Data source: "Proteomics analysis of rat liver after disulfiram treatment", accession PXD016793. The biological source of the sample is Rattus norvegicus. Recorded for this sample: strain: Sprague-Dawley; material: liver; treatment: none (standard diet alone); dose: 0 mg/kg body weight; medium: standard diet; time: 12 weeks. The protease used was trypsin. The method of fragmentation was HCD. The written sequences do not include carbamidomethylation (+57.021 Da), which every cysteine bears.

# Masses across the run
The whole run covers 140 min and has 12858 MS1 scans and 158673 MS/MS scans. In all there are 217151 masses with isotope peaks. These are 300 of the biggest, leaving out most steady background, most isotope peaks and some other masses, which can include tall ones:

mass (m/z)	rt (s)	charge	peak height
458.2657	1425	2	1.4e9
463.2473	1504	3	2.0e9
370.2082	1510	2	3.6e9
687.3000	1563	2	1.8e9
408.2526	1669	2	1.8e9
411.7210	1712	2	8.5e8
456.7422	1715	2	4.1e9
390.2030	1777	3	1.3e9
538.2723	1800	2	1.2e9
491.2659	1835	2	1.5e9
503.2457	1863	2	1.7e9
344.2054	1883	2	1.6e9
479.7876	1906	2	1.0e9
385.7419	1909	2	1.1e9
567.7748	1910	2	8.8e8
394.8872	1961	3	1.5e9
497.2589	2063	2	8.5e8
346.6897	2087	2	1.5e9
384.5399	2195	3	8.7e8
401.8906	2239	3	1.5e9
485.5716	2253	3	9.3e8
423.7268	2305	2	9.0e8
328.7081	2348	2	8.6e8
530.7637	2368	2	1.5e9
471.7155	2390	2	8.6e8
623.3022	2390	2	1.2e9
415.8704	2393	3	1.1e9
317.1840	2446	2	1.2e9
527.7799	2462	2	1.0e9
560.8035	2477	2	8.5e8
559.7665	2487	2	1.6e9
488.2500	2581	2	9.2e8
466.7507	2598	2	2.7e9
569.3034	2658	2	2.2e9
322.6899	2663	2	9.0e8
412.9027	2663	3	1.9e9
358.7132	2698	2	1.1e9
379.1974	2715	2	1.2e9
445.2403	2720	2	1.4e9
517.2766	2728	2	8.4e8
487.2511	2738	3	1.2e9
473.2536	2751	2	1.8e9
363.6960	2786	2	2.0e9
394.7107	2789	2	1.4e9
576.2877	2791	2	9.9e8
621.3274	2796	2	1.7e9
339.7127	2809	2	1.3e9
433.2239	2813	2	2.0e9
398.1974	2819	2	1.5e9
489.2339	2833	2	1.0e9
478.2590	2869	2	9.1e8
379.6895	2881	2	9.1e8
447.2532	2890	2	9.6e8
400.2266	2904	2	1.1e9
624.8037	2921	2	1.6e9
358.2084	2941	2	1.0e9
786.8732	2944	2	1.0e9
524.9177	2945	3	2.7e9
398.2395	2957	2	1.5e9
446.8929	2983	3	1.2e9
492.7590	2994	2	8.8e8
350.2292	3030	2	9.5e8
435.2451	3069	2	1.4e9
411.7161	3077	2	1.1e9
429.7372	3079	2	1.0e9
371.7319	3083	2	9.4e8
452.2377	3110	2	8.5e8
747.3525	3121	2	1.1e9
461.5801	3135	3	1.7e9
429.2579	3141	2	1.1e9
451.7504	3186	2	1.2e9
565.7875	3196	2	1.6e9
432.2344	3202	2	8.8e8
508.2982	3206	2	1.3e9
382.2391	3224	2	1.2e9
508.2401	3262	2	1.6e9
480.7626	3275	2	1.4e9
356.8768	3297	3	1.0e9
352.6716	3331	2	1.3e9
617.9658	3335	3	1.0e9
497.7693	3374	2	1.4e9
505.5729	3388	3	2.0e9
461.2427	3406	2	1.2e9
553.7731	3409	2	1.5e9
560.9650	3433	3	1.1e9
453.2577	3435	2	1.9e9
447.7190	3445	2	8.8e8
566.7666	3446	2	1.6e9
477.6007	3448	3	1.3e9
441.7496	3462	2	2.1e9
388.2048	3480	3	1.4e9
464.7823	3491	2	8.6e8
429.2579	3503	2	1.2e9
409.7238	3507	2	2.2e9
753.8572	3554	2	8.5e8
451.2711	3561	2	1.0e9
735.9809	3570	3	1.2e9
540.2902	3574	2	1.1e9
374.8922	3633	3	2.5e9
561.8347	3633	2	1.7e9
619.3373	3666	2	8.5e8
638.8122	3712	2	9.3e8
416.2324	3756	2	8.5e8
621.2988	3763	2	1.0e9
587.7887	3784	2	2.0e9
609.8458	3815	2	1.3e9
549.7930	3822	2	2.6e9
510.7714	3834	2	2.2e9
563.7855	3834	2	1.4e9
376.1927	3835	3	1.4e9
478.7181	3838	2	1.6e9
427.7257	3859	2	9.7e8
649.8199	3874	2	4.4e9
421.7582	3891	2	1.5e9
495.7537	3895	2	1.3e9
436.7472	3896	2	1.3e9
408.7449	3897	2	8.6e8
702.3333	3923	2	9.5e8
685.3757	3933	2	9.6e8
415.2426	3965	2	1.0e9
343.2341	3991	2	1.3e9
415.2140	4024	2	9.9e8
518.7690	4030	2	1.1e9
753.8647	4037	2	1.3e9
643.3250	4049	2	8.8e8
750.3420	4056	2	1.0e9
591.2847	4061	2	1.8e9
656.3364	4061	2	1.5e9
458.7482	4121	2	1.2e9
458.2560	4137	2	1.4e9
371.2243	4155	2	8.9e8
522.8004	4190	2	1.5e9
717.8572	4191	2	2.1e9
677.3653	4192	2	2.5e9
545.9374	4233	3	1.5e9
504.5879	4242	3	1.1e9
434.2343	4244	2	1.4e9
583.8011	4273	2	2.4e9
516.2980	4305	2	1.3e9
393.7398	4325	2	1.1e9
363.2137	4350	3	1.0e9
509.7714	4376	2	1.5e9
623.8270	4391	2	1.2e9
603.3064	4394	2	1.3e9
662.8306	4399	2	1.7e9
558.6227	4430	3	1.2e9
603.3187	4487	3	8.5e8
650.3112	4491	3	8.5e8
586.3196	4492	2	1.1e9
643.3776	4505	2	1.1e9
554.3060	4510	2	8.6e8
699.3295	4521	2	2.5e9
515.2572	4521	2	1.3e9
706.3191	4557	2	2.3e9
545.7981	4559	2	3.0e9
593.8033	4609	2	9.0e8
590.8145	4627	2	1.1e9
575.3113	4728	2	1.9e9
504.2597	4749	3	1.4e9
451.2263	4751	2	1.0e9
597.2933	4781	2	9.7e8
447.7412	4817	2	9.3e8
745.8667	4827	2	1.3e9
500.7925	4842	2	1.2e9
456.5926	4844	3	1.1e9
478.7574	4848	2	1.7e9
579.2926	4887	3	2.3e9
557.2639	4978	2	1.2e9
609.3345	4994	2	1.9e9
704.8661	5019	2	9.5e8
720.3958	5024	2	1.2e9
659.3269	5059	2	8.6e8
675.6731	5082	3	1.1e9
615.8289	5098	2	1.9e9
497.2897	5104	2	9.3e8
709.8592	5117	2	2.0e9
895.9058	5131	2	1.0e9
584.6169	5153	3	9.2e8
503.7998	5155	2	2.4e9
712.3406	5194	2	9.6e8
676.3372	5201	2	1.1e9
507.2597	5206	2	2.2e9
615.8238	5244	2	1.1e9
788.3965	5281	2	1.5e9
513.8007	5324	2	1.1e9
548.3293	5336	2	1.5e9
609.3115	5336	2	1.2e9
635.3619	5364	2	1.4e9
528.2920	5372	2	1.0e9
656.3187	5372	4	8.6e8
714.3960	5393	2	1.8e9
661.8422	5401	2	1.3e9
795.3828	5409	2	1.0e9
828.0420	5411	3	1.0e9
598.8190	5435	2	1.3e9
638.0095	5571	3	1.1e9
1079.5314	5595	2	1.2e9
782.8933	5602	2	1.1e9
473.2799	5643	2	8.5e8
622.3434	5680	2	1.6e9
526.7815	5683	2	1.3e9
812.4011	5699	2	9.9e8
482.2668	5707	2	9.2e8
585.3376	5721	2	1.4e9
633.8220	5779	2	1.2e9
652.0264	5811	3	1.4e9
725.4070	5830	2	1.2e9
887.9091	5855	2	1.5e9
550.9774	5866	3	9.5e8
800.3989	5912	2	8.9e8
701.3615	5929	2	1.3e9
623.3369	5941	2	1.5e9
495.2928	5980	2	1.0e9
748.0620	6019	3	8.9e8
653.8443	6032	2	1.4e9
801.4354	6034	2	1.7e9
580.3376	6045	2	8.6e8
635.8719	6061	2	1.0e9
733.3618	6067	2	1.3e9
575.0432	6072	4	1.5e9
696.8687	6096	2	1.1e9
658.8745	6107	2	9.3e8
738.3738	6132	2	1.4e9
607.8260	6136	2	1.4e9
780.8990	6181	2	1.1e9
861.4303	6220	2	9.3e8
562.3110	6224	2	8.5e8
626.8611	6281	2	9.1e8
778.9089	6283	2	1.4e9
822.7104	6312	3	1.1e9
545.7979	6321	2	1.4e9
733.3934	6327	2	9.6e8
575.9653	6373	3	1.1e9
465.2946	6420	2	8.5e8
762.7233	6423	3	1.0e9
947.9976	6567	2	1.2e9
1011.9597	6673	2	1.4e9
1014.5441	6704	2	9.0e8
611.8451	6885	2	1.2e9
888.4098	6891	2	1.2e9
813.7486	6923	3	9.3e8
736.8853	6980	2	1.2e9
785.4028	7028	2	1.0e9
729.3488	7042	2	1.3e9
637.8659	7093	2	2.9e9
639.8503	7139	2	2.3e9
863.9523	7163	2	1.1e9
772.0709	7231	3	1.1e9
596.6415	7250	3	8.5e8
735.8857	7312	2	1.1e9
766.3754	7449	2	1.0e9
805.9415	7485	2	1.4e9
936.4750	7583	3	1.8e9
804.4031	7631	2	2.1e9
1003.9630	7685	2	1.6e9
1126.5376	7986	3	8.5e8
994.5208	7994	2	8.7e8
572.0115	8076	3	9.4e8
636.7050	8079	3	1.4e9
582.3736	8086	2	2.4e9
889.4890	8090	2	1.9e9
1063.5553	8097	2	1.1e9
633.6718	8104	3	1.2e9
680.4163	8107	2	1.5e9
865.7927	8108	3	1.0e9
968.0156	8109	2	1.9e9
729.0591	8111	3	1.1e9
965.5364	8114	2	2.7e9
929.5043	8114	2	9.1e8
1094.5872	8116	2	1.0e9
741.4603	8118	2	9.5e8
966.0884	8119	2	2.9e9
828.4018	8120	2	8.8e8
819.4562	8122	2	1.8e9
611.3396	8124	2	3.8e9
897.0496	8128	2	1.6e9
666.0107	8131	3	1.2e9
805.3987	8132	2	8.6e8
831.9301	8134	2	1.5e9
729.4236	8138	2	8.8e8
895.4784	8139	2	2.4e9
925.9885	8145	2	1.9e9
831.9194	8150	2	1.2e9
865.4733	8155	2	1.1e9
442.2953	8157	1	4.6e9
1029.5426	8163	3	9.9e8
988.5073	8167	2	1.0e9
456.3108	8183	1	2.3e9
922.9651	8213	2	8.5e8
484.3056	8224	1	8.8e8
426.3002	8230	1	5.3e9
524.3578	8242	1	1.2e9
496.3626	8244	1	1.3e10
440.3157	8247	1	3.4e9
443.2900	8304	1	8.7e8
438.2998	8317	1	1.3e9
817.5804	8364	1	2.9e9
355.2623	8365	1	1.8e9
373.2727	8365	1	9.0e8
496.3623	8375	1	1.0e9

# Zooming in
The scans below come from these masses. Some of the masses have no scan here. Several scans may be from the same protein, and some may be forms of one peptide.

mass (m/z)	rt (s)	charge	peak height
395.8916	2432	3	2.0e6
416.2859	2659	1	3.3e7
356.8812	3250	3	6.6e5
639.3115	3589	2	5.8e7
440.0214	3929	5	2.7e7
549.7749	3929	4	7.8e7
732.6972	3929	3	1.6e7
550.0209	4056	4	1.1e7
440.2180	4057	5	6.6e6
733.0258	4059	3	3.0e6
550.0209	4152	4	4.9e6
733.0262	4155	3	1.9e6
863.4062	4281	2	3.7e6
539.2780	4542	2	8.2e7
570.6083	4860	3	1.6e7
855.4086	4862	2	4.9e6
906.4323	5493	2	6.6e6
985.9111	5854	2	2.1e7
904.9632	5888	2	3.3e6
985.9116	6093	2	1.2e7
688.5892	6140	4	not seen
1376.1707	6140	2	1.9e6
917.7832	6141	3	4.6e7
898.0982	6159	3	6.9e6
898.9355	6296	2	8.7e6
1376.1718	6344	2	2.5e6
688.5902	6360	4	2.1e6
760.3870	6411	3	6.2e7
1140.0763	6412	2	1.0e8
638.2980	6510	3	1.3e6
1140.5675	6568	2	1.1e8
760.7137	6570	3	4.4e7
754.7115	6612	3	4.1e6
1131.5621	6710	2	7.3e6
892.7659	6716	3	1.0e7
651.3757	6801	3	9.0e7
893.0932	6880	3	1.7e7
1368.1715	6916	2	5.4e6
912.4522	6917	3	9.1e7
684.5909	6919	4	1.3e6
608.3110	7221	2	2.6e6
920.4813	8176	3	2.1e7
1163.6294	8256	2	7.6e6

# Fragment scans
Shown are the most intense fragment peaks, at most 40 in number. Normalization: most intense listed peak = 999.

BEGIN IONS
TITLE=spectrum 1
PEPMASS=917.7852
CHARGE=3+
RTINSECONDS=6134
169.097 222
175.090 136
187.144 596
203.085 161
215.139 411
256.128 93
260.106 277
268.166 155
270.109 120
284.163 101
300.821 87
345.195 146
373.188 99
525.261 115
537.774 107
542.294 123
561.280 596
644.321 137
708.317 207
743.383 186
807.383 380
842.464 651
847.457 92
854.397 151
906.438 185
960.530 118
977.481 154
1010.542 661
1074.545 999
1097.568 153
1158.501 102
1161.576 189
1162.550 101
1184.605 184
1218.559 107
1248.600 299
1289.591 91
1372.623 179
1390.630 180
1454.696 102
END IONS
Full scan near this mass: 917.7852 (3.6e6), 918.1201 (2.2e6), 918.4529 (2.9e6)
Fragment matches: 169.097 -> internal-PA; 187.144 -> a2; 215.139 -> b2; 256.128 -> internal-SPA; 268.166 -> internal-PAV; 537.774 -> y10++; 561.280 -> y5; 644.321 -> y6-CH4SO; 708.317 -> y6; 743.383 -> y7-CH4SO; 807.383 -> y7; 906.438 -> y8; 977.481 -> y9; 1010.542 -> y10-CH4SO; 1074.545 -> y10; 1097.568 -> y11-CH4SO; 1161.576 -> y11; 1184.605 -> y12-CH4SO; 1218.559 -> b10; 1248.600 -> y12; 1289.591 -> b11; 1372.623 -> b12-H2O; 1390.630 -> b12
Suggested sequence: TITSQWKEEDATLSSPAVVM(ox)PTMGR
Assignment confidence: secure, 98%

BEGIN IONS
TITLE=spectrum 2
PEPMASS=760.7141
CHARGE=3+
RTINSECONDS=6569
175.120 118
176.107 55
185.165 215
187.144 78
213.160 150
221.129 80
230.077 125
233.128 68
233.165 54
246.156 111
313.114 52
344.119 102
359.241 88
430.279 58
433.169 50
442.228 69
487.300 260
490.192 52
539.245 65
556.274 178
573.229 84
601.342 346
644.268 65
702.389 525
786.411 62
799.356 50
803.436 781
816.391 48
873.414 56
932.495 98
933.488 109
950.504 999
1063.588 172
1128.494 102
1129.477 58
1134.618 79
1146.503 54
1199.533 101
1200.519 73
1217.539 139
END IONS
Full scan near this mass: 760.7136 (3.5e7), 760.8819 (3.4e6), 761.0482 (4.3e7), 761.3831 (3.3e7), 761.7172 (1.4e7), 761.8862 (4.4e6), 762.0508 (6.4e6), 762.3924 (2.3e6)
Fragment matches: 175.120 -> y1; 185.165 -> a2; 213.160 -> b2; 230.077 -> internal-ND; 246.156 -> y2; 344.119 -> internal-NDN; 359.241 -> y3; 430.279 -> y4; 433.169 -> internal-PYGN(deam); 442.228 -> b4; 487.300 -> y5; 490.192 -> internal-DNPY; 539.245 -> b5-NH3; 556.274 -> b5; 601.342 -> y6; 702.389 -> y7; 786.411 -> y8-NH3; 799.356 -> b7-NH3; 803.436 -> y8; 816.391 -> b7; 873.414 -> b8; 932.495 -> y9-H2O; 933.488 -> y9-NH3; 950.504 -> y9; 1063.588 -> y10; 1128.494 -> b11-H2O; 1129.477 -> b11-NH3; 1134.618 -> y11; 1146.503 -> b11; 1199.533 -> b12-H2O; 1200.519 -> b12-NH3; 1217.539 -> b12
Suggested sequence: IVNDNPYGN(deam)GTAIFTTNGAIAR
Assignment confidence: probable, 95%

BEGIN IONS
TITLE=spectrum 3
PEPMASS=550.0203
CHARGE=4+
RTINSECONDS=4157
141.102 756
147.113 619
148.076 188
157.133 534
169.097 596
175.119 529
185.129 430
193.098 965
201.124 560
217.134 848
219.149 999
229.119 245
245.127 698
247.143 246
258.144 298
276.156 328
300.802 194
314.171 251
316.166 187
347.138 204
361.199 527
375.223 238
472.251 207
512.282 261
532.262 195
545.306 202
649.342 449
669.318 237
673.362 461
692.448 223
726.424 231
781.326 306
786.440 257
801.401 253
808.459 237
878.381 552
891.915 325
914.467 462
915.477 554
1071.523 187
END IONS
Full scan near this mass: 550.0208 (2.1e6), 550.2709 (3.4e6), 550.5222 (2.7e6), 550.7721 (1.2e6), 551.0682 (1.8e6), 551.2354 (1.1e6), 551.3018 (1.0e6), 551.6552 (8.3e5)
Fragment matches: 141.102 -> a2; 147.113 -> y1; 169.097 -> b2; 258.144 -> y2-H2O; 276.156 -> y2; 316.166 -> b3; 347.138 -> internal-VCS; 375.223 -> y3; 512.282 -> y4; 532.262 -> y18++++; 649.342 -> y5; 669.318 -> y11++; 891.915 -> y15++; 1071.523 -> y9
Suggested sequence: APFVCSVVHEGLHN(deam)HHVEK
Assignment confidence: probable, 90%

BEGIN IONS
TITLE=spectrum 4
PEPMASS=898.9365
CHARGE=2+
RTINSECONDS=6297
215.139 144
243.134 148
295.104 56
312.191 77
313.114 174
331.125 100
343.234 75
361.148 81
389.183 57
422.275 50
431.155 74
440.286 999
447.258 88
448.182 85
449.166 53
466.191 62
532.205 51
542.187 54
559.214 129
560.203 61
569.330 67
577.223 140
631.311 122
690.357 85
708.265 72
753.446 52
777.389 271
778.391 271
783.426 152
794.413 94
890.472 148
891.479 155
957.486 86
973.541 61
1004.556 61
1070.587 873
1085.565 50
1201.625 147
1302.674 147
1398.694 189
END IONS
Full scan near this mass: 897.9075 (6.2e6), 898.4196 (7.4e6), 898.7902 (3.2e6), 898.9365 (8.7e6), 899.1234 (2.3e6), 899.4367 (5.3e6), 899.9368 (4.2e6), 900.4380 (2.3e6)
Fragment matches: 215.139 -> internal-LE-CO; 243.134 -> internal-LE; 313.114 -> b3-H2O; 331.125 -> b3; 343.234 -> y3; 389.183 -> internal-PGYA; 422.275 -> y4-H2O; 440.286 -> y4; 466.191 -> internal-SNYT; 569.330 -> y5; 577.223 -> b5-H2O; 631.311 -> internal-PGYALE; 708.265 -> b6-H2O; 753.446 -> y7; 973.541 -> y9; 1070.587 -> y10; 1201.625 -> y11; 1302.674 -> y12
Suggested sequence: ESNYTMPGYALEPPVK selected as M+1
Assignment confidence: secure, 99%

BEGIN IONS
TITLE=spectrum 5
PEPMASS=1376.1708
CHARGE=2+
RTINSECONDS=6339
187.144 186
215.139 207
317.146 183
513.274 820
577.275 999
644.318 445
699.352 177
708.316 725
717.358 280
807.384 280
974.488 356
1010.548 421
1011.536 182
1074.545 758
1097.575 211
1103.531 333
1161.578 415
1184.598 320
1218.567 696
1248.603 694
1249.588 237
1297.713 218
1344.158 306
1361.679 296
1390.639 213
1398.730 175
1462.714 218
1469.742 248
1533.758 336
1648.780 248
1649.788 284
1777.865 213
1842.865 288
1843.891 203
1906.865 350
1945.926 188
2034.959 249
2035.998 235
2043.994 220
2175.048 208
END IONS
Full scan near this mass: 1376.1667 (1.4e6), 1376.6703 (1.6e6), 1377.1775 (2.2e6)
The same neutral mass as scan 1, at another charge, but 3 min later. A modification may sit on another residue here, which would move the fragments between the two sites. The peaks in common include that scan's b2, b10, b12, y6, y7, y10, y11 and y12.
Fragment matches: 187.144 -> a2; 215.139 -> b2; 317.146 -> internal-TSQ; 513.274 -> b5-H2O; 577.275 -> y5; 644.318 -> y6-CH4SO; 699.352 -> b6-H2O; 708.316 -> y6; 717.358 -> b6; 807.384 -> y7; 974.488 -> b8; 1074.545 -> y10; 1097.575 -> y11-CH4SO; 1103.531 -> b9; 1161.578 -> y11; 1184.598 -> y12-CH4SO; 1218.567 -> b10; 1248.603 -> y12; 1344.158 -> parent-CH4SO++; 1361.679 -> y13; 1390.639 -> b12; 1398.730 -> y14-CH4SO; 1462.714 -> y14; 1533.758 -> y15; 1648.780 -> y16; 1649.788 -> y16 isotope; 1777.865 -> y17; 1906.865 -> y18; 2034.959 -> y19; 2043.994 -> b19; 2175.048 -> b20
Suggested sequence: TITSQWKEEDATLSSPAVVMPTM(ox)GR
Assignment confidence: secure, 99%

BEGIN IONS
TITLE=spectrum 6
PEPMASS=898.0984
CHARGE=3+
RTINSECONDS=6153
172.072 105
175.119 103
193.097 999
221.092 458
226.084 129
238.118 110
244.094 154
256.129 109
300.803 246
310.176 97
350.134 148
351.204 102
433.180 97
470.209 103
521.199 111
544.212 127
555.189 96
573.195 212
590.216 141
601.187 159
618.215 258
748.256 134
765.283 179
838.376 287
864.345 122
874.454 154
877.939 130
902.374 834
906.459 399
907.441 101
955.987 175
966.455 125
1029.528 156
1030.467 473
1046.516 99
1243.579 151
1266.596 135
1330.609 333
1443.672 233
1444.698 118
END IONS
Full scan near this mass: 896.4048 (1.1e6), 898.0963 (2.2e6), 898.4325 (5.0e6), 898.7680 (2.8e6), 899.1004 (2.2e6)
Fragment matches: 172.072 -> internal-NG; 193.097 -> a2; 221.092 -> b2; 226.084 -> internal-EN-H2O; 238.118 -> internal-GPT-H2O; 244.094 -> internal-EN; 256.129 -> internal-GPT; 310.176 -> y2; 350.134 -> b3; 433.180 -> internal-NGNF; 470.209 -> y3; 521.199 -> b5; 618.215 -> b6-NH3; 765.283 -> b7-NH3; 838.376 -> y7-CH4SO; 864.345 -> b8-NH3; 874.454 -> y16-CH4SO++; 877.939 -> y15++; 902.374 -> y7; 906.459 -> y16++; 955.987 -> y17++; 1029.528 -> y18++; 1030.467 -> y8; 1243.579 -> y10; 1330.609 -> y11
Suggested sequence: GYENGNFVGPTIISNVKPSM(ox)TCYK
Assignment confidence: secure, 99%

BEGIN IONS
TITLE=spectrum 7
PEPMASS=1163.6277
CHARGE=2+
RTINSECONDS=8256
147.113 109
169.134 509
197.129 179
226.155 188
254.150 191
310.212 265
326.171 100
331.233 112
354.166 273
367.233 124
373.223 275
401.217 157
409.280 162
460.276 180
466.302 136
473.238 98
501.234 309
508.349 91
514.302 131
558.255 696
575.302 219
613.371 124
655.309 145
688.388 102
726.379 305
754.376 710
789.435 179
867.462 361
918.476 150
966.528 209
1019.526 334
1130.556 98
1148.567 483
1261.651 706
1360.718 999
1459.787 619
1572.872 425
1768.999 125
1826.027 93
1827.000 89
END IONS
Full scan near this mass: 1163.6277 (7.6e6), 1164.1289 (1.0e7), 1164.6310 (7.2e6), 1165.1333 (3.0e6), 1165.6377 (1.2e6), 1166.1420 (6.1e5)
Fragment matches: 147.113 -> y1; 169.134 -> internal-PV-CO; 197.129 -> internal-PV; 254.150 -> internal-GPV; 310.212 -> internal-PVL; 326.171 -> a3; 331.233 -> y3; 354.166 -> b3; 367.233 -> internal-GPVL; 401.217 -> internal-FGPV; 409.280 -> internal-PVLV; 460.276 -> y4; 473.238 -> a4; 501.234 -> b4; 508.349 -> internal-PVLVV; 558.255 -> b5; 575.302 -> y5; 655.309 -> b6; 688.388 -> y6; 726.379 -> a7; 754.376 -> b7; 789.435 -> y7; 867.462 -> b8; 918.476 -> y8; 966.528 -> b9; 1019.526 -> y9; 1130.556 -> y10-H2O; 1148.567 -> y10; 1261.651 -> y11; 1360.718 -> y12; 1459.787 -> y13; 1572.872 -> y14; 1768.999 -> y16; 1826.027 -> y17
Suggested sequence: (pyro)-EEIFGPVLVVLETETLDEAIK
Assignment confidence: favoured, 75%
Also possible: something else (outside chance, 25%)

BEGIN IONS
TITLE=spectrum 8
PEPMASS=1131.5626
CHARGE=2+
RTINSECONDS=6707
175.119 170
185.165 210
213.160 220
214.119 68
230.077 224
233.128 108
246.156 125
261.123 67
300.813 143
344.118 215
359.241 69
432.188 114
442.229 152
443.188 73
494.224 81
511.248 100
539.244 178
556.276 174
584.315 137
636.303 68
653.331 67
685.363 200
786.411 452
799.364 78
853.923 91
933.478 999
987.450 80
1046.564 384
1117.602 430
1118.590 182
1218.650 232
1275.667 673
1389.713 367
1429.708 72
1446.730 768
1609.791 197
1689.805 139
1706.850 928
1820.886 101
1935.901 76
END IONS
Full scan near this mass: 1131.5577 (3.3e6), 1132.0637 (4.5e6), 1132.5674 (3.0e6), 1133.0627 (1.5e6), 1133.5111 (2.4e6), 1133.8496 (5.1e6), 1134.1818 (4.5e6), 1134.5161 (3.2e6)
Relative to scan 2, this peptide measures about 18.01 Da lighter. Recurring here: scan 2's b2, b4, b5, y1, y2 and y3.
Fragment matches: 175.119 -> y1; 185.165 -> a2; 213.160 -> b2; 214.119 -> internal-VN; 230.077 -> internal-ND; 233.128 -> internal-PY-CO; 246.156 -> y2; 261.123 -> internal-PY; 344.118 -> internal-NDN; 359.241 -> y3; 432.188 -> internal-NPYG; 442.229 -> b4; 443.188 -> internal-VNDN; 539.244 -> b5-NH3; 556.276 -> b5; 584.315 -> y6; 636.303 -> b6-NH3; 653.331 -> b6; 685.363 -> y7; 786.411 -> y8; 799.364 -> b7-NH3; 853.923 -> y17++; 933.478 -> y9; 987.450 -> b9; 1046.564 -> y10; 1117.602 -> y11; 1218.650 -> y12; 1275.667 -> y13; 1389.713 -> y14; 1429.708 -> y15-NH3; 1446.730 -> y15; 1609.791 -> y16; 1689.805 -> y17-NH3; 1706.850 -> y17; 1820.886 -> y18; 1935.901 -> y19
Suggested sequence: IVNDNPYGNGTAIFTTN(-nh3)GAIAR
Assignment confidence: favoured, 70%
Also possible: something else (outside chance, 30%)

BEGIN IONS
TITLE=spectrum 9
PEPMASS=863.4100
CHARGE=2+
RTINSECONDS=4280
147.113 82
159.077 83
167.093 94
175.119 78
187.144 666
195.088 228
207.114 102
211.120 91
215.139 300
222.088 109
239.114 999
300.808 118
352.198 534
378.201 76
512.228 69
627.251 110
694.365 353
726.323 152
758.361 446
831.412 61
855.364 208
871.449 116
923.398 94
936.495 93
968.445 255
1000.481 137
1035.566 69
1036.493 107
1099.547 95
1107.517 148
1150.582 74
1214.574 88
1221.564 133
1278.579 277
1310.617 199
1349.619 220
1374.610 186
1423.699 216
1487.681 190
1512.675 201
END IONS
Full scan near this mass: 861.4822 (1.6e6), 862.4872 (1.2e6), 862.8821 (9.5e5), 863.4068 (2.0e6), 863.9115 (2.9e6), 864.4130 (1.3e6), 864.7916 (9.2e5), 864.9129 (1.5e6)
Fragment matches: 175.119 -> y1; 211.120 -> a2; 239.114 -> b2; 352.198 -> b3; 512.228 -> b4; 627.251 -> b5; 694.365 -> y7-CH4SO; 726.323 -> b6; 758.361 -> y7; 855.364 -> b7; 871.449 -> y8; 968.445 -> b8; 1000.481 -> y9; 1099.547 -> y10; 1150.582 -> y11-CH4SO; 1214.574 -> y11; 1310.617 -> y12-CH4SO; 1374.610 -> y12; 1423.699 -> y13-CH4SO; 1487.681 -> y13
Suggested sequence: THLCDVEIPGQGPM(ox)R
Assignment confidence: secure, 99%

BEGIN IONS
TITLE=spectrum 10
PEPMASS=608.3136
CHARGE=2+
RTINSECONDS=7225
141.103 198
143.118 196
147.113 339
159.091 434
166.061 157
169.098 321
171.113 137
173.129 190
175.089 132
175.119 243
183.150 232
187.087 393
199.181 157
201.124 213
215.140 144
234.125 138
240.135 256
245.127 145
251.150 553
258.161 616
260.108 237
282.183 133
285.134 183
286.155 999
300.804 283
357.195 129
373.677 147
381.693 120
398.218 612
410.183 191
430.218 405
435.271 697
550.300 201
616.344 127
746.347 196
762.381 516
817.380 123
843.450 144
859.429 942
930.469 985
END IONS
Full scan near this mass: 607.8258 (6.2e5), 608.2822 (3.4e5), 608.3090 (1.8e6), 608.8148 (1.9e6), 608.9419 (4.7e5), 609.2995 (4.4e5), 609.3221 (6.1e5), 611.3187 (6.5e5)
Fragment matches: 141.103 -> internal-AP-CO; 159.091 -> Imm-W; 169.098 -> internal-AP; 258.161 -> a2; 286.155 -> b2; 357.195 -> b3; 381.693 -> y6++; 430.218 -> y7++; 435.271 -> y3; 550.300 -> y4; 762.381 -> y6; 859.429 -> y7; 930.469 -> y8
Suggested sequence: VWAPPDDFRI
Assignment confidence: secure, 99%

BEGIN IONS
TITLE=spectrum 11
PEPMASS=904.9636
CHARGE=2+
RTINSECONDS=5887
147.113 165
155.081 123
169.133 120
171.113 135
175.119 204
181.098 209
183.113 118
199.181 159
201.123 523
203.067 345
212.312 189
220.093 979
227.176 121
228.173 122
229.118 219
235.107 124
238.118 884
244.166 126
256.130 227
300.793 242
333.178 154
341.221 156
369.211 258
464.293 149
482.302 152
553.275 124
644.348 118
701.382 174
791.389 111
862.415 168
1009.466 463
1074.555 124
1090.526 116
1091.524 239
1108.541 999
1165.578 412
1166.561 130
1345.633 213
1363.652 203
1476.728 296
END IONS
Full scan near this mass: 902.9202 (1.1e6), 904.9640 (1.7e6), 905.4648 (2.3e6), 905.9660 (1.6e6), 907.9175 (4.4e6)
Fragment matches: 155.081 -> internal-GP; 183.113 -> internal-IS-H2O; 199.181 -> internal-II-CO; 201.123 -> internal-IS; 203.067 -> y2-NH3; 220.093 -> y2; 227.176 -> internal-II; 228.173 -> b2; 238.118 -> internal-GPT-H2O; 256.130 -> internal-GPT; 333.178 -> y3; 369.211 -> internal-GPTI; 701.382 -> y7; 862.415 -> b8; 1009.466 -> b9; 1090.526 -> b10-H2O; 1091.524 -> b10-NH3; 1108.541 -> b10; 1165.578 -> b11; 1345.633 -> b13-H2O; 1363.652 -> b13; 1476.728 -> b14
Suggested sequence: VKGYENGNFVGPTIISN
Assignment confidence: secure, 99%

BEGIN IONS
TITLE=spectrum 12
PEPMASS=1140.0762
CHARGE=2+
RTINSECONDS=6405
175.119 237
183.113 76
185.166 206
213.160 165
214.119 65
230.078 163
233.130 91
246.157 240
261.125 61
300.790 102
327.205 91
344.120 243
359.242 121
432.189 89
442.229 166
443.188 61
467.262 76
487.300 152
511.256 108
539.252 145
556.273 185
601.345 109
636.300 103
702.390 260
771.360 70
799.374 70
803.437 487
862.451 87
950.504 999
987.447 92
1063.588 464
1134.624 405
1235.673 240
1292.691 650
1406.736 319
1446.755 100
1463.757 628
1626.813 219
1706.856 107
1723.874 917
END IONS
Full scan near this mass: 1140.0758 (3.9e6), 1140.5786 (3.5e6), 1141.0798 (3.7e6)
Relative to scan 2, this peptide measures about 0.98 Da lighter. The peaks in common include that scan's y3, y5, y6, y7, y8, y9, y10 and y11.
Fragment matches: 175.119 -> y1; 185.166 -> a2; 213.160 -> b2; 214.119 -> internal-VN; 230.078 -> internal-ND; 233.130 -> internal-PY-CO; 246.157 -> y2; 261.125 -> internal-PY; 327.205 -> b3; 344.120 -> internal-NDN; 359.242 -> y3; 432.189 -> internal-NPYG; 442.229 -> b4; 443.188 -> internal-VNDN; 487.300 -> y5; 539.252 -> b5-NH3; 556.273 -> b5; 601.345 -> y6; 636.300 -> b6-NH3; 702.390 -> y7; 803.437 -> y8; 862.451 -> y17++; 950.504 -> y9; 987.447 -> b9; 1063.588 -> y10; 1134.624 -> y11; 1235.673 -> y12; 1292.691 -> y13; 1406.736 -> y14; 1463.757 -> y15; 1626.813 -> y16; 1706.856 -> y17-NH3; 1723.874 -> y17
Suggested sequence: IVNDNPYGNGTAIFTTNGAIAR
Assignment confidence: secure, 99%

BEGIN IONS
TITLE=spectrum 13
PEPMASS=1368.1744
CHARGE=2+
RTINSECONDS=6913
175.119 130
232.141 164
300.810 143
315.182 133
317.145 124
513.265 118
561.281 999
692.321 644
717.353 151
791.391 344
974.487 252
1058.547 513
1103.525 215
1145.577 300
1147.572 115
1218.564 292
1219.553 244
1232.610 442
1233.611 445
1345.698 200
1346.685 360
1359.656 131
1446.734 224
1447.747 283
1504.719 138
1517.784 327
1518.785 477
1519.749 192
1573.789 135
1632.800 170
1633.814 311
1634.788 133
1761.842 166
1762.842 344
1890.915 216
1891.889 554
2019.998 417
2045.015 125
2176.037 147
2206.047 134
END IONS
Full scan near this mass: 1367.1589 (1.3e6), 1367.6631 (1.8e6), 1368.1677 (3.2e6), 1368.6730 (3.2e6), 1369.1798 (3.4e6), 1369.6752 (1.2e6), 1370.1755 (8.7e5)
Compared with scan 5, this peptide measures about 15.99 Da lighter. Recurring here: scan 5's b6, b8, b9 and b10. Shifted by that mass: scan 5's y5 to 561.281, y6 to 692.321, y7 to 791.391, y10 to 1058.547, y11 to 1145.577.
Fragment matches: 175.119 -> y1; 232.141 -> y2; 315.182 -> internal-WK; 317.145 -> internal-TSQ; 513.265 -> b5-H2O; 561.281 -> y5; 692.321 -> y6; 717.353 -> b6; 791.391 -> y7; 974.487 -> b8; 1058.547 -> y10; 1103.525 -> b9; 1145.577 -> y11; 1218.564 -> b10; 1232.610 -> y12; 1233.611 -> y12 isotope; 1345.698 -> y13; 1359.656 -> parent-NH3++; 1446.734 -> y14; 1447.747 -> y14 isotope; 1517.784 -> y15; 1518.785 -> y15 isotope; 1632.800 -> y16; 1633.814 -> y16 isotope; 1761.842 -> y17; 1762.842 -> y17 isotope; 1890.915 -> y18
Suggested sequence: TITSQWKEEDATLSSPAVVMPTMGR
Assignment confidence: secure, 99%

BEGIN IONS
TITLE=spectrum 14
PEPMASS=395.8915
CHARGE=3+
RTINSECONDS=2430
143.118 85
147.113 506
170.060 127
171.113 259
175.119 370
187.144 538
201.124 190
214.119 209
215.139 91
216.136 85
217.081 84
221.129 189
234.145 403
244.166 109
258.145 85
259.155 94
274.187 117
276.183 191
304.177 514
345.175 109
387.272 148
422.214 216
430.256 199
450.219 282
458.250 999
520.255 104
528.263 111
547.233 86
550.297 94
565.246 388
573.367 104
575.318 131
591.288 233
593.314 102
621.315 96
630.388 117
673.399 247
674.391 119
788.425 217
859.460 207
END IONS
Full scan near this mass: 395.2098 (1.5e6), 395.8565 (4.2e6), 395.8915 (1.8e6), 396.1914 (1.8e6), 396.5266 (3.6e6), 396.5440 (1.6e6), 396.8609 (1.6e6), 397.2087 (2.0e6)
Fragment matches: 143.118 -> a2; 147.113 -> y1; 171.113 -> b2; 244.166 -> y2; 673.399 -> y6; 788.425 -> y7; 859.460 -> y8
Suggested sequence: IGGVADSSVRPK
Assignment confidence: secure, 99%
Likely also present: RFPGYDSESK (3+, m/z 395.86): 234.145 -> y2; 304.177 -> b2; 450.219 -> y4; 458.250 -> b4; 565.246 -> y5; 621.315 -> b5

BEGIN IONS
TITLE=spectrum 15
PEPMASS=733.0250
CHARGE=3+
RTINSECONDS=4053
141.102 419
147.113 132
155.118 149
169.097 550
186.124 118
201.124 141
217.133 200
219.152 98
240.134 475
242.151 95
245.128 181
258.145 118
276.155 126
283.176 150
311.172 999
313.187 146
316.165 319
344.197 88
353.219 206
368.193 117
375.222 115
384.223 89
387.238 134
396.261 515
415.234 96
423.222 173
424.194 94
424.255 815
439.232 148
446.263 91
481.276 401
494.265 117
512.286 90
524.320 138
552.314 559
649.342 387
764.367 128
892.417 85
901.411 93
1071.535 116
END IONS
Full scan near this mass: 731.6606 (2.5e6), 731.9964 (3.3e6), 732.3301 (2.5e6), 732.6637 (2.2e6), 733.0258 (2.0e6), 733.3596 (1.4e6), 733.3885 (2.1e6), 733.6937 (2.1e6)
Same neutral mass as scan 3, at another charge, but 2 min earlier. The peaks in common include that scan's b2, b3, y1, y2, y3, y4, y5 and y9.
Fragment matches: 141.102 -> a2; 147.113 -> y1; 169.097 -> b2; 258.145 -> y2-H2O; 276.155 -> y2; 316.165 -> b3; 344.197 -> internal-PFV; 375.222 -> y3; 387.238 -> a4; 415.234 -> b4; 512.286 -> y4; 649.342 -> y5; 764.367 -> y6; 1071.535 -> y9
Suggested sequence: APFVCSVVHEGLHN(deam)HHVEK
Assignment confidence: secure, 98%

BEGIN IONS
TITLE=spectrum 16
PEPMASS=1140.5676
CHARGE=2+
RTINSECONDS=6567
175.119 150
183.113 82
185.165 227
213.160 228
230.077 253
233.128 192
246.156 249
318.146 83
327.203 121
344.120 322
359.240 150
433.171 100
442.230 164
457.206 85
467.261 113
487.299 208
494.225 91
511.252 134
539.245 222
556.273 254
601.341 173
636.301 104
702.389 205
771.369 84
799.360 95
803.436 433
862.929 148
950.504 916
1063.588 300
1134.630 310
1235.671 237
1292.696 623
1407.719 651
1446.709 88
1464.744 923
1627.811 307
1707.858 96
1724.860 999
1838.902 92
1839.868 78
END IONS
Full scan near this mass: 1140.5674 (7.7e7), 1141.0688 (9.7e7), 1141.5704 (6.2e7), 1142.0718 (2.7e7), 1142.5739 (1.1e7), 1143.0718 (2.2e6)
The same neutral mass as scan 2, at another charge and at about the same time. Shared peaks include that scan's y3, y5, y6, y7, y8, y9, y10 and y11.
Fragment matches: 175.119 -> y1; 185.165 -> a2; 213.160 -> b2; 230.077 -> internal-ND; 246.156 -> y2; 318.146 -> internal-PYG; 327.203 -> b3; 344.120 -> internal-NDN; 359.240 -> y3; 433.171 -> internal-PYGN(deam); 442.230 -> b4; 487.299 -> y5; 539.245 -> b5-NH3; 556.273 -> b5; 601.341 -> y6; 636.301 -> b6-NH3; 702.389 -> y7; 799.360 -> b7-NH3; 803.436 -> y8; 862.929 -> y17++; 950.504 -> y9; 1063.588 -> y10; 1134.630 -> y11; 1235.671 -> y12; 1292.696 -> y13; 1407.719 -> y14; 1464.744 -> y15; 1627.811 -> y16; 1724.860 -> y17; 1838.902 -> y18
Suggested sequence: IVNDNPYGN(deam)GTAIFTTNGAIAR
Assignment confidence: secure, 99%

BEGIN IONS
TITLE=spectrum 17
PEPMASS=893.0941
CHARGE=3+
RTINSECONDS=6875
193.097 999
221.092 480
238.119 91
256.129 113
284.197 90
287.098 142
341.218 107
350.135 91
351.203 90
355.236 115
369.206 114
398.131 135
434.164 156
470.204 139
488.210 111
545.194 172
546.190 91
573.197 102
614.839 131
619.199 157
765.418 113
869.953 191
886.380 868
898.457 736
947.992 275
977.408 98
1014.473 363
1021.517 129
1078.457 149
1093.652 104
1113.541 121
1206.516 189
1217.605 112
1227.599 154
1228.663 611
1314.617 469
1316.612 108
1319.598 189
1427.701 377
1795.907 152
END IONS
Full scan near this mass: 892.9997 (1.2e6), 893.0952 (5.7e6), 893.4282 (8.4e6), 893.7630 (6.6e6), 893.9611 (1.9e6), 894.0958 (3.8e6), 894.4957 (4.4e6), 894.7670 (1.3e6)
Against scan 6, the neutral mass is about 15.01 Da lighter. Recurring here: scan 6's b2, b3 and y3.
Fragment matches: 193.097 -> a2; 221.092 -> b2; 238.119 -> internal-GPT-H2O; 256.129 -> internal-GPT; 287.098 -> internal-N(deam)GN; 350.135 -> b3; 434.164 -> internal-N(deam)GNF; 470.204 -> y3; 619.199 -> b6-NH3; 869.953 -> y15++; 886.380 -> y7; 898.457 -> y16++; 947.992 -> y17++; 1014.473 -> y8; 1021.517 -> y18++; 1113.541 -> y9; 1314.617 -> y11; 1427.701 -> y12; 1795.907 -> y16
Suggested sequence: GYEN(deam)GNFVGPTIISNVKPSMTCYK
Assignment confidence: probable, 90%
Also possible: GYENGN(deam)FVGPTIISNVKPSMTCYK (outside chance, 5%)

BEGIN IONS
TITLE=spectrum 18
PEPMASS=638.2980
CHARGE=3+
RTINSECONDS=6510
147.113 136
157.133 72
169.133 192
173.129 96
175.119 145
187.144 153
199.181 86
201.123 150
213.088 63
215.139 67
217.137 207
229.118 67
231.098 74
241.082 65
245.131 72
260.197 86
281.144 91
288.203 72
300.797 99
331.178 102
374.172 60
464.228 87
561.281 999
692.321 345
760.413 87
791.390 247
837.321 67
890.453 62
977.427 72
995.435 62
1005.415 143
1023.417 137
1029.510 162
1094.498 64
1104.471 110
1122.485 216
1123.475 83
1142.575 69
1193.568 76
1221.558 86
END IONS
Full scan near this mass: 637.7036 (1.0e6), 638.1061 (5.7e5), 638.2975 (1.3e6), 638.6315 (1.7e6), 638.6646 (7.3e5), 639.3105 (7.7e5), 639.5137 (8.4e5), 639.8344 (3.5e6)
Fragment matches: 173.129 -> internal-LS-CO; 175.119 -> y1; 187.144 -> internal-TL-CO; 201.123 -> internal-LS; 215.139 -> internal-TL; 231.098 -> a2; 241.082 -> b2-H2O; 281.144 -> y5++; 464.228 -> y4; 561.281 -> y5; 692.321 -> y6; 791.390 -> y7; 837.321 -> b8-H2O; 890.453 -> y8; 1005.415 -> b10-H2O; 1023.417 -> b10; 1094.498 -> a11; 1104.471 -> b11-H2O; 1122.485 -> b11; 1193.568 -> a12; 1221.558 -> b12
Suggested sequence: EEDATLSSPAVVMPTMGR with a sodium ion in place of a proton (+21.982 Da) (unlocalised)
Assignment confidence: uncertain, 40%
Also possible: something else (uncertain, 60%)

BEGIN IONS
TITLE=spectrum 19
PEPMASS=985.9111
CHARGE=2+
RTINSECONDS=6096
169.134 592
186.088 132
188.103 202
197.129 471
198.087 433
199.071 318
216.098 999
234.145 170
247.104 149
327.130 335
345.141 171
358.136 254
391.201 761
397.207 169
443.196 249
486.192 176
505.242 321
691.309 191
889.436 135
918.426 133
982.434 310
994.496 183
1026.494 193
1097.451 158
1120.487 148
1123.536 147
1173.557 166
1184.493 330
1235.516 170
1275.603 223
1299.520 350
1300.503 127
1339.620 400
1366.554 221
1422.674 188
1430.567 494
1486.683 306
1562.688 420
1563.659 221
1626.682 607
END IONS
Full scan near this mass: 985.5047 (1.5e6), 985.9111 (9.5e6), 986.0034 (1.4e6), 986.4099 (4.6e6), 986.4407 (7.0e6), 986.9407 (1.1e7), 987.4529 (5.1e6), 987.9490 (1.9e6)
Fragment matches: 169.134 -> internal-PV-CO; 188.103 -> a2; 197.129 -> internal-PV; 198.087 -> b2-H2O; 199.071 -> b2-NH3; 216.098 -> b2; 234.145 -> y2; 327.130 -> b3-H2O; 345.141 -> b3; 397.207 -> y3; 443.196 -> internal-PVMD; 691.309 -> y5; 982.434 -> y8; 1184.493 -> y10; 1235.516 -> y11-CH4SO; 1299.520 -> y11; 1366.554 -> y12-CH4SO; 1430.567 -> y12; 1562.688 -> y14-CH4SO; 1626.682 -> y14
Suggested sequence: NTEPVMDSDGSFFM(ox)YSK
Assignment confidence: secure, 99%
Likely also present: DGGQQFSEEFQTLNPM(ox)K (2+, m/z 986.44): 358.136 -> b4; 391.201 -> y3; 486.192 -> b5; 505.242 -> y4; 1339.620 -> y11; 1486.683 -> y12

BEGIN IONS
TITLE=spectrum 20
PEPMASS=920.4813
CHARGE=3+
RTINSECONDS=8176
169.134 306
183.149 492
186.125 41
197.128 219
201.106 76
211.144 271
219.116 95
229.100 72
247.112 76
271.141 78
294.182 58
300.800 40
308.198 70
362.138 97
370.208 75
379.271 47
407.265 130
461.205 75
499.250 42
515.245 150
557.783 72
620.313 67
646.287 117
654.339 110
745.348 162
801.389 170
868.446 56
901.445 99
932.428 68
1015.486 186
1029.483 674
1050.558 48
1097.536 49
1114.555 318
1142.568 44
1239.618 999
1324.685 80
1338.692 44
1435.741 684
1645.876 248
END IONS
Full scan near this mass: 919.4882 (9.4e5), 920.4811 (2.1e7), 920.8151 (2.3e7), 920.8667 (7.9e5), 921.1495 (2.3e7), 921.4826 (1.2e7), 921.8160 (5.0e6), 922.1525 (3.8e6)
Fragment matches: 169.134 -> internal-VP-CO; 183.149 -> internal-PI-CO; 197.128 -> internal-VP; 211.144 -> internal-PI; 219.116 -> a2; 229.100 -> b2-H2O; 247.112 -> b2; 271.141 -> internal-GVN; 294.182 -> internal-PVP; 308.198 -> internal-PIP; 362.138 -> b3; 370.208 -> internal-VGVN; 407.265 -> internal-VPIP; 461.205 -> b4; 515.245 -> y9++; 620.313 -> y11++; 646.287 -> b6; 745.348 -> b7; 801.389 -> y7; 901.445 -> b9; 932.428 -> y8; 1015.486 -> b10; 1029.483 -> y9; 1050.558 -> b11-CH4SO; 1097.536 -> b11-NH3; 1114.555 -> b11; 1142.568 -> y10; 1239.618 -> y11; 1324.685 -> b13; 1338.692 -> y12; 1435.741 -> y13; 1645.876 -> y15
Suggested sequence: M(ox)VDVGQVGVNVPIPVPLPMFSFTGSR
Assignment confidence: secure, 99%

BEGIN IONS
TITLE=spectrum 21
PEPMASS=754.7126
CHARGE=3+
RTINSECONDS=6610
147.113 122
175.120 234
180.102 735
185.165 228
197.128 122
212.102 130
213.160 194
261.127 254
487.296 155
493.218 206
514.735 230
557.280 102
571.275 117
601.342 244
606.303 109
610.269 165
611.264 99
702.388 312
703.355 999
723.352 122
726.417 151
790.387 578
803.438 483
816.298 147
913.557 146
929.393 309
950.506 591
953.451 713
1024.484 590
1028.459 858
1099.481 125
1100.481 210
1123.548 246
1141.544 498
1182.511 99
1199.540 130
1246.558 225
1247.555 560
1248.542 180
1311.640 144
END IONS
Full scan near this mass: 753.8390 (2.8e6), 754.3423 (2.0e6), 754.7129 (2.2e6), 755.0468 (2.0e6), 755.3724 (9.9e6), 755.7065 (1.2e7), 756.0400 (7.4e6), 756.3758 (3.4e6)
Fragment matches: 175.120 -> y1; 185.165 -> a2; 213.160 -> b2; 487.296 -> y5; 601.342 -> y6; 702.388 -> y7; 803.438 -> y8; 950.506 -> y9; 1182.511 -> b12-NH3; 1199.540 -> b12
Suggested sequence: IVNDNPYGN(-nh3)GTAIFTTNGAIAR
Assignment confidence: outside chance, 10%
Also possible: IVN(-nh3)DNPYGNGTAIFTTNGAIAR (outside chance, 10%); IVNDN(-nh3)PYGNGTAIFTTNGAIAR (outside chance, 10%); something else (favoured, 70%)

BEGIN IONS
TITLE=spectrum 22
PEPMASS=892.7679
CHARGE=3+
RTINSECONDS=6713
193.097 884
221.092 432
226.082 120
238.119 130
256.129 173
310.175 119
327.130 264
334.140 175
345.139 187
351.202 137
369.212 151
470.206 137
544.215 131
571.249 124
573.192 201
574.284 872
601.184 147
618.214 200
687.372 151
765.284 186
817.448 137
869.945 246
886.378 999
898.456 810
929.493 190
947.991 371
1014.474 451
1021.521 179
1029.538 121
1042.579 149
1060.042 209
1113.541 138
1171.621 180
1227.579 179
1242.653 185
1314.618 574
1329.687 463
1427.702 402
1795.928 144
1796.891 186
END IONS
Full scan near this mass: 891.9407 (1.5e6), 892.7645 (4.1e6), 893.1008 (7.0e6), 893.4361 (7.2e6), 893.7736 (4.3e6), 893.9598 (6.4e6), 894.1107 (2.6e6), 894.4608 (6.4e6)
Compared with scan 17, the neutral mass is about 0.98 Da lighter. Shared peaks include scan 17's y8, y9, y11, y12, y15++, y16++, y17++ and y18++.
Fragment matches: 193.097 -> a2; 221.092 -> b2; 238.119 -> internal-GPT-H2O; 256.129 -> internal-GPT; 310.175 -> y2; 369.212 -> internal-GPTI; 470.206 -> y3; 571.249 -> y4; 618.214 -> b6-NH3; 765.284 -> b7-NH3; 869.945 -> y15++; 886.378 -> y7; 898.456 -> y16++; 947.991 -> y17++; 1014.474 -> y8; 1021.521 -> y18++; 1113.541 -> y9; 1227.579 -> y10; 1314.618 -> y11; 1427.702 -> y12
Suggested sequence: GYENGNFVGPTIISNVKPSMTCYK
Assignment confidence: secure, 99%

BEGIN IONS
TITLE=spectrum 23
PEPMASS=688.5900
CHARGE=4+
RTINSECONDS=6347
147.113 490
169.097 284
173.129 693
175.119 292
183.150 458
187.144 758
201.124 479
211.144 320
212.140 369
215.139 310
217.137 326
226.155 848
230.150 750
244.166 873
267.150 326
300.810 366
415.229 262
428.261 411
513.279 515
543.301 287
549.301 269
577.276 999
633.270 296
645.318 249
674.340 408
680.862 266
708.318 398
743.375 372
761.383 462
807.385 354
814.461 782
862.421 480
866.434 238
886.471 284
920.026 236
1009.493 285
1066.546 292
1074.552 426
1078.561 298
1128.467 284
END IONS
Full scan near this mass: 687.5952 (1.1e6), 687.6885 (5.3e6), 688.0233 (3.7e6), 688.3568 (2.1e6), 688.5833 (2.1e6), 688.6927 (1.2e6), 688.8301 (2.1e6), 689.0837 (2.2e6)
Same neutral mass as scan 1, at another charge, but 4 min later. A modification may sit on another residue here, which would move the fragments between the two sites. Shared peaks include scan 1's b2, y6, y7 and y10.
Fragment matches: 175.119 -> y1; 187.144 -> a2; 215.139 -> b2; 513.279 -> y5-CH4SO; 577.276 -> y5; 708.318 -> y6; 807.385 -> y7; 1009.493 -> y19-NH3++; 1074.552 -> y10
Suggested sequence: TITSQWKEEDATLSSPAVVMPTM(ox)GR
Assignment confidence: probable, 90%

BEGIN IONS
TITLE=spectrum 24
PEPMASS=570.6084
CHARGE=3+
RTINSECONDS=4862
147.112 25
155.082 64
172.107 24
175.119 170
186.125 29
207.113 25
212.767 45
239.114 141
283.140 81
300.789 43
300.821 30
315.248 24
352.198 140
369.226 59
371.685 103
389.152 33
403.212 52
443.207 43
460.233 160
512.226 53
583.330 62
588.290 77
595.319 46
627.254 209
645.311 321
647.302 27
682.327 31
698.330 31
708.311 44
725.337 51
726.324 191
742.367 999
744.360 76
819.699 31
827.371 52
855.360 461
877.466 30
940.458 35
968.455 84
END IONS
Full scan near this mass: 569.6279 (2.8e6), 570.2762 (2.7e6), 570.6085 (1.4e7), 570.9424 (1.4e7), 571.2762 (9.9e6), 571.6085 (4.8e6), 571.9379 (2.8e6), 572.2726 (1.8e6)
Relative to scan 9, this peptide measures about 16.00 Da lighter. The peaks in common include that scan's b2, b3, b4, b5, b6, b7, b8 and y1. Moved by the same mass: scan 9's y7 to 742.367.
Fragment matches: 155.082 -> internal-PG; 175.119 -> y1; 239.114 -> b2; 283.140 -> internal-PGQ; 352.198 -> b3; 371.685 -> y7++; 403.212 -> y3; 443.207 -> y4-NH3; 460.233 -> y4; 512.226 -> b4; 588.290 -> y5; 627.254 -> b5; 645.311 -> y6; 698.330 -> a6; 708.311 -> b6-H2O; 725.337 -> y7-NH3; 726.324 -> b6; 742.367 -> y7; 827.371 -> a7; 855.360 -> b7; 940.458 -> a8; 968.455 -> b8
Suggested sequence: THLCDVEIPGQGPMR
Assignment confidence: secure, 99%

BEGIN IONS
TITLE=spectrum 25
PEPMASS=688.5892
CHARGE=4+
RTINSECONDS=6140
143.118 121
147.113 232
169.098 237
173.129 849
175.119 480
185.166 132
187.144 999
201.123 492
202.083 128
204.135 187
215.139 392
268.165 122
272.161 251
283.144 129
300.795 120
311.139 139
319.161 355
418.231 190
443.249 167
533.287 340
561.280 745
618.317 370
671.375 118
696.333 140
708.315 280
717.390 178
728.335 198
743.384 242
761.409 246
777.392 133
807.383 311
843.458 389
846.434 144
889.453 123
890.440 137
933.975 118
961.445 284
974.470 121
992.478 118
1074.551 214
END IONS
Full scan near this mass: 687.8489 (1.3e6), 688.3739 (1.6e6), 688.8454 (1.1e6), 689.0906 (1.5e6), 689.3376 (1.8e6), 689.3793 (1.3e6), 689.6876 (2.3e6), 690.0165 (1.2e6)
The same neutral mass as scan 5, at another charge, but 3 min earlier. A modification may sit on another residue here, which would move the fragments between the two sites. The peaks in common include that scan's b2, y6, y7 and y10.
Fragment matches: 175.119 -> y1; 187.144 -> a2; 215.139 -> b2; 268.165 -> internal-PAV; 561.280 -> y5; 708.315 -> y6; 743.384 -> y7-CH4SO; 807.383 -> y7; 1074.551 -> y10
Suggested sequence: TITSQWKEEDATLSSPAVVM(ox)PTMGR
Assignment confidence: probable, 90%

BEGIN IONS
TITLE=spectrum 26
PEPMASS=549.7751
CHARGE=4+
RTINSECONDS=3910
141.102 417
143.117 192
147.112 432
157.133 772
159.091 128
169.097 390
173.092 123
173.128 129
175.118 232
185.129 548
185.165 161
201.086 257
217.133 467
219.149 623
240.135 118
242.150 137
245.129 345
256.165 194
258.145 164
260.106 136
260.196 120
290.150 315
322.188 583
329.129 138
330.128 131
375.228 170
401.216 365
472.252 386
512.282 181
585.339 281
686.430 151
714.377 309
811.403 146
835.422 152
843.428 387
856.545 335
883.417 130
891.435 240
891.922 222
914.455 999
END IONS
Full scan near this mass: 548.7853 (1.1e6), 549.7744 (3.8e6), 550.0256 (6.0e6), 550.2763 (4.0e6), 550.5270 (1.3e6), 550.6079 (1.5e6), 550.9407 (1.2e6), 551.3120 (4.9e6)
Compared with scan 3, the neutral mass is about 0.98 Da lighter. Shared peaks include scan 3's b2, y1, y3 and y4. Shifted by that mass, divided by the ion's charge: scan 3's y15++ to 891.435.
Fragment matches: 141.102 -> a2; 147.112 -> y1; 169.097 -> b2; 258.145 -> y2-H2O; 375.228 -> y3; 512.282 -> y4; 811.403 -> y14++; 883.417 -> y7-NH3; 891.435 -> y15++
Suggested sequence: APFVCSVVHEGLHNHHVEK
Assignment confidence: probable, 90%
Likely also present: AIAEELAPER (2+, m/z 549.79): 175.118 -> y1; 185.129 -> b2; 256.165 -> b3; 401.216 -> y3; 472.252 -> y4; 585.339 -> y5; 714.377 -> y6; 914.455 -> y8

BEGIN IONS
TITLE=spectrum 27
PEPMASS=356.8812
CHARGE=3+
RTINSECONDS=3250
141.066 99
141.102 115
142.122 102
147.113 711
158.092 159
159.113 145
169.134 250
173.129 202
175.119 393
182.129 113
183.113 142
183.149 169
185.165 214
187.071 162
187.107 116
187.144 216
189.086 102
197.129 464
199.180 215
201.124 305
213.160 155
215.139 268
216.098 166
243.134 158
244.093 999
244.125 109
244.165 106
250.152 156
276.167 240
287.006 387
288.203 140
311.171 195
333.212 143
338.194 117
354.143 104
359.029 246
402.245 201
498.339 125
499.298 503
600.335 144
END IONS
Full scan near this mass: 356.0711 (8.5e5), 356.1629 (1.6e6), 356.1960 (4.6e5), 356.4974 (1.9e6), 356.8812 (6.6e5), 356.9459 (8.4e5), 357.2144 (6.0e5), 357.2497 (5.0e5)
Fragment matches: none
Suggested sequence: no reliable match

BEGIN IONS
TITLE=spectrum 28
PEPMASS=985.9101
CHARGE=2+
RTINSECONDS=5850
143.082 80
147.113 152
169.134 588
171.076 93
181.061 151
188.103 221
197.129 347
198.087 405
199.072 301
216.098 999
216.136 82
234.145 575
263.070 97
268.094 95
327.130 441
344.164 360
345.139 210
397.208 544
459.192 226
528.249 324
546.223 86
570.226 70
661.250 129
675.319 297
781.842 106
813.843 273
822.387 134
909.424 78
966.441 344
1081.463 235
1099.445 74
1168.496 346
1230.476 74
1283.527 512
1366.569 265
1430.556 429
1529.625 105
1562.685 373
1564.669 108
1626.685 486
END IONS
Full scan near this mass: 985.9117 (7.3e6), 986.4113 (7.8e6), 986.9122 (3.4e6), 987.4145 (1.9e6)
Same precursor as scan 19, but 4 min earlier. A modification may sit on another residue here, which would move the fragments between the two sites. Recurring here: that scan's b2, b3, y2, y3, y12 and y14.
Fragment matches: 147.113 -> y1; 169.134 -> internal-PV-CO; 188.103 -> a2; 197.129 -> internal-PV; 198.087 -> b2-H2O; 199.072 -> b2-NH3; 216.098 -> b2; 216.136 -> y2-H2O; 234.145 -> y2; 263.070 -> internal-M(ox)D; 327.130 -> b3-H2O; 344.164 -> internal-PVM(ox); 345.139 -> b3; 397.208 -> y3; 459.192 -> internal-PVM(ox)D; 528.249 -> y4; 546.223 -> internal-PVM(ox)DS; 661.250 -> internal-PVM(ox)DSD; 675.319 -> y5; 781.842 -> y14-CH4SO++; 813.843 -> y14++; 822.387 -> y6; 909.424 -> y7; 966.441 -> y8; 1081.463 -> y9; 1168.496 -> y10; 1283.527 -> y11; 1366.569 -> y12-CH4SO; 1430.556 -> y12; 1529.625 -> y13; 1562.685 -> y14-CH4SO; 1626.685 -> y14
Suggested sequence: NTEPVM(ox)DSDGSFFMYSK
Assignment confidence: secure, 99%

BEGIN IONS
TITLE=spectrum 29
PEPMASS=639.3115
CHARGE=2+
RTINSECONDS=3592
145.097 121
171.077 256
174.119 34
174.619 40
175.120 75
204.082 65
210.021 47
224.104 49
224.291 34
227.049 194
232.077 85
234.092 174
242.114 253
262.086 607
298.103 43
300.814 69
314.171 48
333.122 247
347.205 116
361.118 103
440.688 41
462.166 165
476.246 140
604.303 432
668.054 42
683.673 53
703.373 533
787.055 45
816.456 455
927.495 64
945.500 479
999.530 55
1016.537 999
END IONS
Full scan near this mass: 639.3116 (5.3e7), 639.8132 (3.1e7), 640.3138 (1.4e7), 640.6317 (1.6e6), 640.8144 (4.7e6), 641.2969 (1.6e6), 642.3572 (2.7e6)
Fragment matches: 175.120 -> y1; 204.082 -> internal-CA-CO; 232.077 -> internal-CA; 234.092 -> a2; 262.086 -> b2; 314.171 -> internal-AEL; 333.122 -> b3; 347.205 -> y3; 361.118 -> internal-CAE; 462.166 -> b4; 476.246 -> y4; 604.303 -> y5; 703.373 -> y6; 816.456 -> y7; 927.495 -> y8-H2O; 945.500 -> y8; 1016.537 -> y9
Suggested sequence: TCAELVQEATR
Assignment confidence: secure, 99%

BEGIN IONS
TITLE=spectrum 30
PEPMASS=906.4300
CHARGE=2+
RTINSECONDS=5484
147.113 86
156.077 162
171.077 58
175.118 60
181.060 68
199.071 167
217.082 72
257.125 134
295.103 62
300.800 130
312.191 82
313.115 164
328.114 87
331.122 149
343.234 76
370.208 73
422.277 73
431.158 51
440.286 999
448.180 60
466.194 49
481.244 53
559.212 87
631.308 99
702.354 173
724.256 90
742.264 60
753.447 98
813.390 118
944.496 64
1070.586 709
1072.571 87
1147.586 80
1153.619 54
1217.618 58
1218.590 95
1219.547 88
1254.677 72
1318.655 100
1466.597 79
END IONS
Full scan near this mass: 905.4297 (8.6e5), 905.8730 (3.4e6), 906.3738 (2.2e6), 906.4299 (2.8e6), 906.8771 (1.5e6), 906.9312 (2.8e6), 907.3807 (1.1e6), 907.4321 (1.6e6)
Fragment matches: 147.113 -> y1; 199.071 -> b2-H2O; 217.082 -> b2; 313.115 -> b3-H2O; 331.122 -> b3; 343.234 -> y3; 422.277 -> y4-H2O; 440.286 -> y4; 466.194 -> internal-SNYT; 631.308 -> internal-PGYALE; 724.256 -> b6-H2O; 742.264 -> b6; 753.447 -> y7; 1070.586 -> y10; 1153.619 -> y11-CH4SO; 1217.618 -> y11; 1254.677 -> y12-CH4SO; 1318.655 -> y12
Suggested sequence: ESNYTM(ox)PGYALEPPVK
Assignment confidence: secure, 99%

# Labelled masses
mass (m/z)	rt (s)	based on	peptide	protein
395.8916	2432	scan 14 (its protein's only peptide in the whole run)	IGGVADSSVRPK	Ano6 (rests on one peptide)
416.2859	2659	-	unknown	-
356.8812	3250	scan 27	unknown	-
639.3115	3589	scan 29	TCAELVQEATR	Nit1
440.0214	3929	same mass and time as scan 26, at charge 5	APFVCSVVHEGLHNHHVEK	Igh-1a
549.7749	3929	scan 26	APFVCSVVHEGLHNHHVEK	Igh-1a
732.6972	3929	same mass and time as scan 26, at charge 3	APFVCSVVHEGLHNHHVEK	Igh-1a
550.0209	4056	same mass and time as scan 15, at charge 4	APFVCSVVHEGLHN(deam)HHVEK	Igh-1a
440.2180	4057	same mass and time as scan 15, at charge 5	APFVCSVVHEGLHN(deam)HHVEK	Igh-1a
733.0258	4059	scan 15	APFVCSVVHEGLHN(deam)HHVEK	Igh-1a
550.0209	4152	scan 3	APFVCSVVHEGLHN(deam)HHVEK	Igh-1a
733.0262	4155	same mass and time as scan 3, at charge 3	APFVCSVVHEGLHN(deam)HHVEK	Igh-1a
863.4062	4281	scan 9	THLCDVEIPGQGPM(ox)R	Nit1
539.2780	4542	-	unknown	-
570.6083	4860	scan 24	THLCDVEIPGQGPMR	Nit1
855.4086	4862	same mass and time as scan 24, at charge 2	THLCDVEIPGQGPMR	Nit1
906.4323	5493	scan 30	ESNYTM(ox)PGYALEPPVK	Nit1
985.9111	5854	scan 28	NTEPVM(ox)DSDGSFFMYSK	Igh-1a
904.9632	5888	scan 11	VKGYENGNFVGPTIISN	Aldh6a1
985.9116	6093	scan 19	NTEPVMDSDGSFFM(ox)YSK	Igh-1a
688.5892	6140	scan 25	TITSQWKEEDATLSSPAVVM(ox)PTMGR	Aldh6a1
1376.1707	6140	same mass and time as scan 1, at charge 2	TITSQWKEEDATLSSPAVVM(ox)PTMGR	Aldh6a1
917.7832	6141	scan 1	TITSQWKEEDATLSSPAVVM(ox)PTMGR	Aldh6a1
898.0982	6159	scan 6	GYENGNFVGPTIISNVKPSM(ox)TCYK	Aldh6a1
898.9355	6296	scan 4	ESNYTMPGYALEPPVK selected as M+1	Nit1
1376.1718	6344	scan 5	TITSQWKEEDATLSSPAVVMPTM(ox)GR	Aldh6a1
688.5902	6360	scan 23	TITSQWKEEDATLSSPAVVMPTM(ox)GR	Aldh6a1
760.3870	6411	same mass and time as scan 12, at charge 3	IVNDNPYGNGTAIFTTNGAIAR	Aldh6a1
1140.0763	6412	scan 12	IVNDNPYGNGTAIFTTNGAIAR	Aldh6a1
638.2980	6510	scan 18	EEDATLSSPAVVMPTMGR with a sodium ion in place of a proton (+21.982 Da) (unlocalised) (only a guess)	Aldh6a1, if the peptide is right
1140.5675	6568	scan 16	IVNDNPYGN(deam)GTAIFTTNGAIAR	Aldh6a1
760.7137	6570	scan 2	IVNDNPYGN(deam)GTAIFTTNGAIAR	Aldh6a1
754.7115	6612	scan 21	IVNDNPYGN(-nh3)GTAIFTTNGAIAR (only a guess)	Aldh6a1, if the peptide is right
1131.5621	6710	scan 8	IVNDNPYGNGTAIFTTN(-nh3)GAIAR (uncertain)	Aldh6a1, if the peptide is right
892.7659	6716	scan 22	GYENGNFVGPTIISNVKPSMTCYK	Aldh6a1
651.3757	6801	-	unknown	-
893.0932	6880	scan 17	GYEN(deam)GNFVGPTIISNVKPSMTCYK (site uncertain)	Aldh6a1
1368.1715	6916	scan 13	TITSQWKEEDATLSSPAVVMPTMGR	Aldh6a1
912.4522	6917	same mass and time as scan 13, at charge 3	TITSQWKEEDATLSSPAVVMPTMGR	Aldh6a1
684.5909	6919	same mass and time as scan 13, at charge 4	TITSQWKEEDATLSSPAVVMPTMGR	Aldh6a1
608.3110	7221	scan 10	VWAPPDDFRI	Mrpl13
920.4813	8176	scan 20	M(ox)VDVGQVGVNVPIPVPLPMFSFTGSR	Aldh6a1
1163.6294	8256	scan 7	(pyro)-EEIFGPVLVVLETETLDEAIK (uncertain)	Aldh6a1, if the peptide is right

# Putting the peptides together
- Scans 1, 2, 5, 6, 11, 12, 13, 16, 17, 20, 22, 23 and 25: 5 peptides of Methylmalonate-semialdehyde/malonate-semialdehyde dehydrogenase [acylating], mitochondrial (Aldh6a1, Q02253). These scans cover residues 390-415, 437-458, 463-488 and 511-535 of its 535 residues. Scans 7, 8, 18 and 21 may belong here too.
- Scans 3, 15, 19, 26 and 28: 2 peptides of Ig gamma-2B chain C region (Igh-1a, P20761). These scans cover residues 279-295 and 307-325 of its 333 residues.
- Scans 4, 9, 24, 29 and 30: 3 peptides of Deaminated glutathione amidase (Nit1, Q7TQ94). These scans cover residues 67-77 and 163-193 of its 327 residues.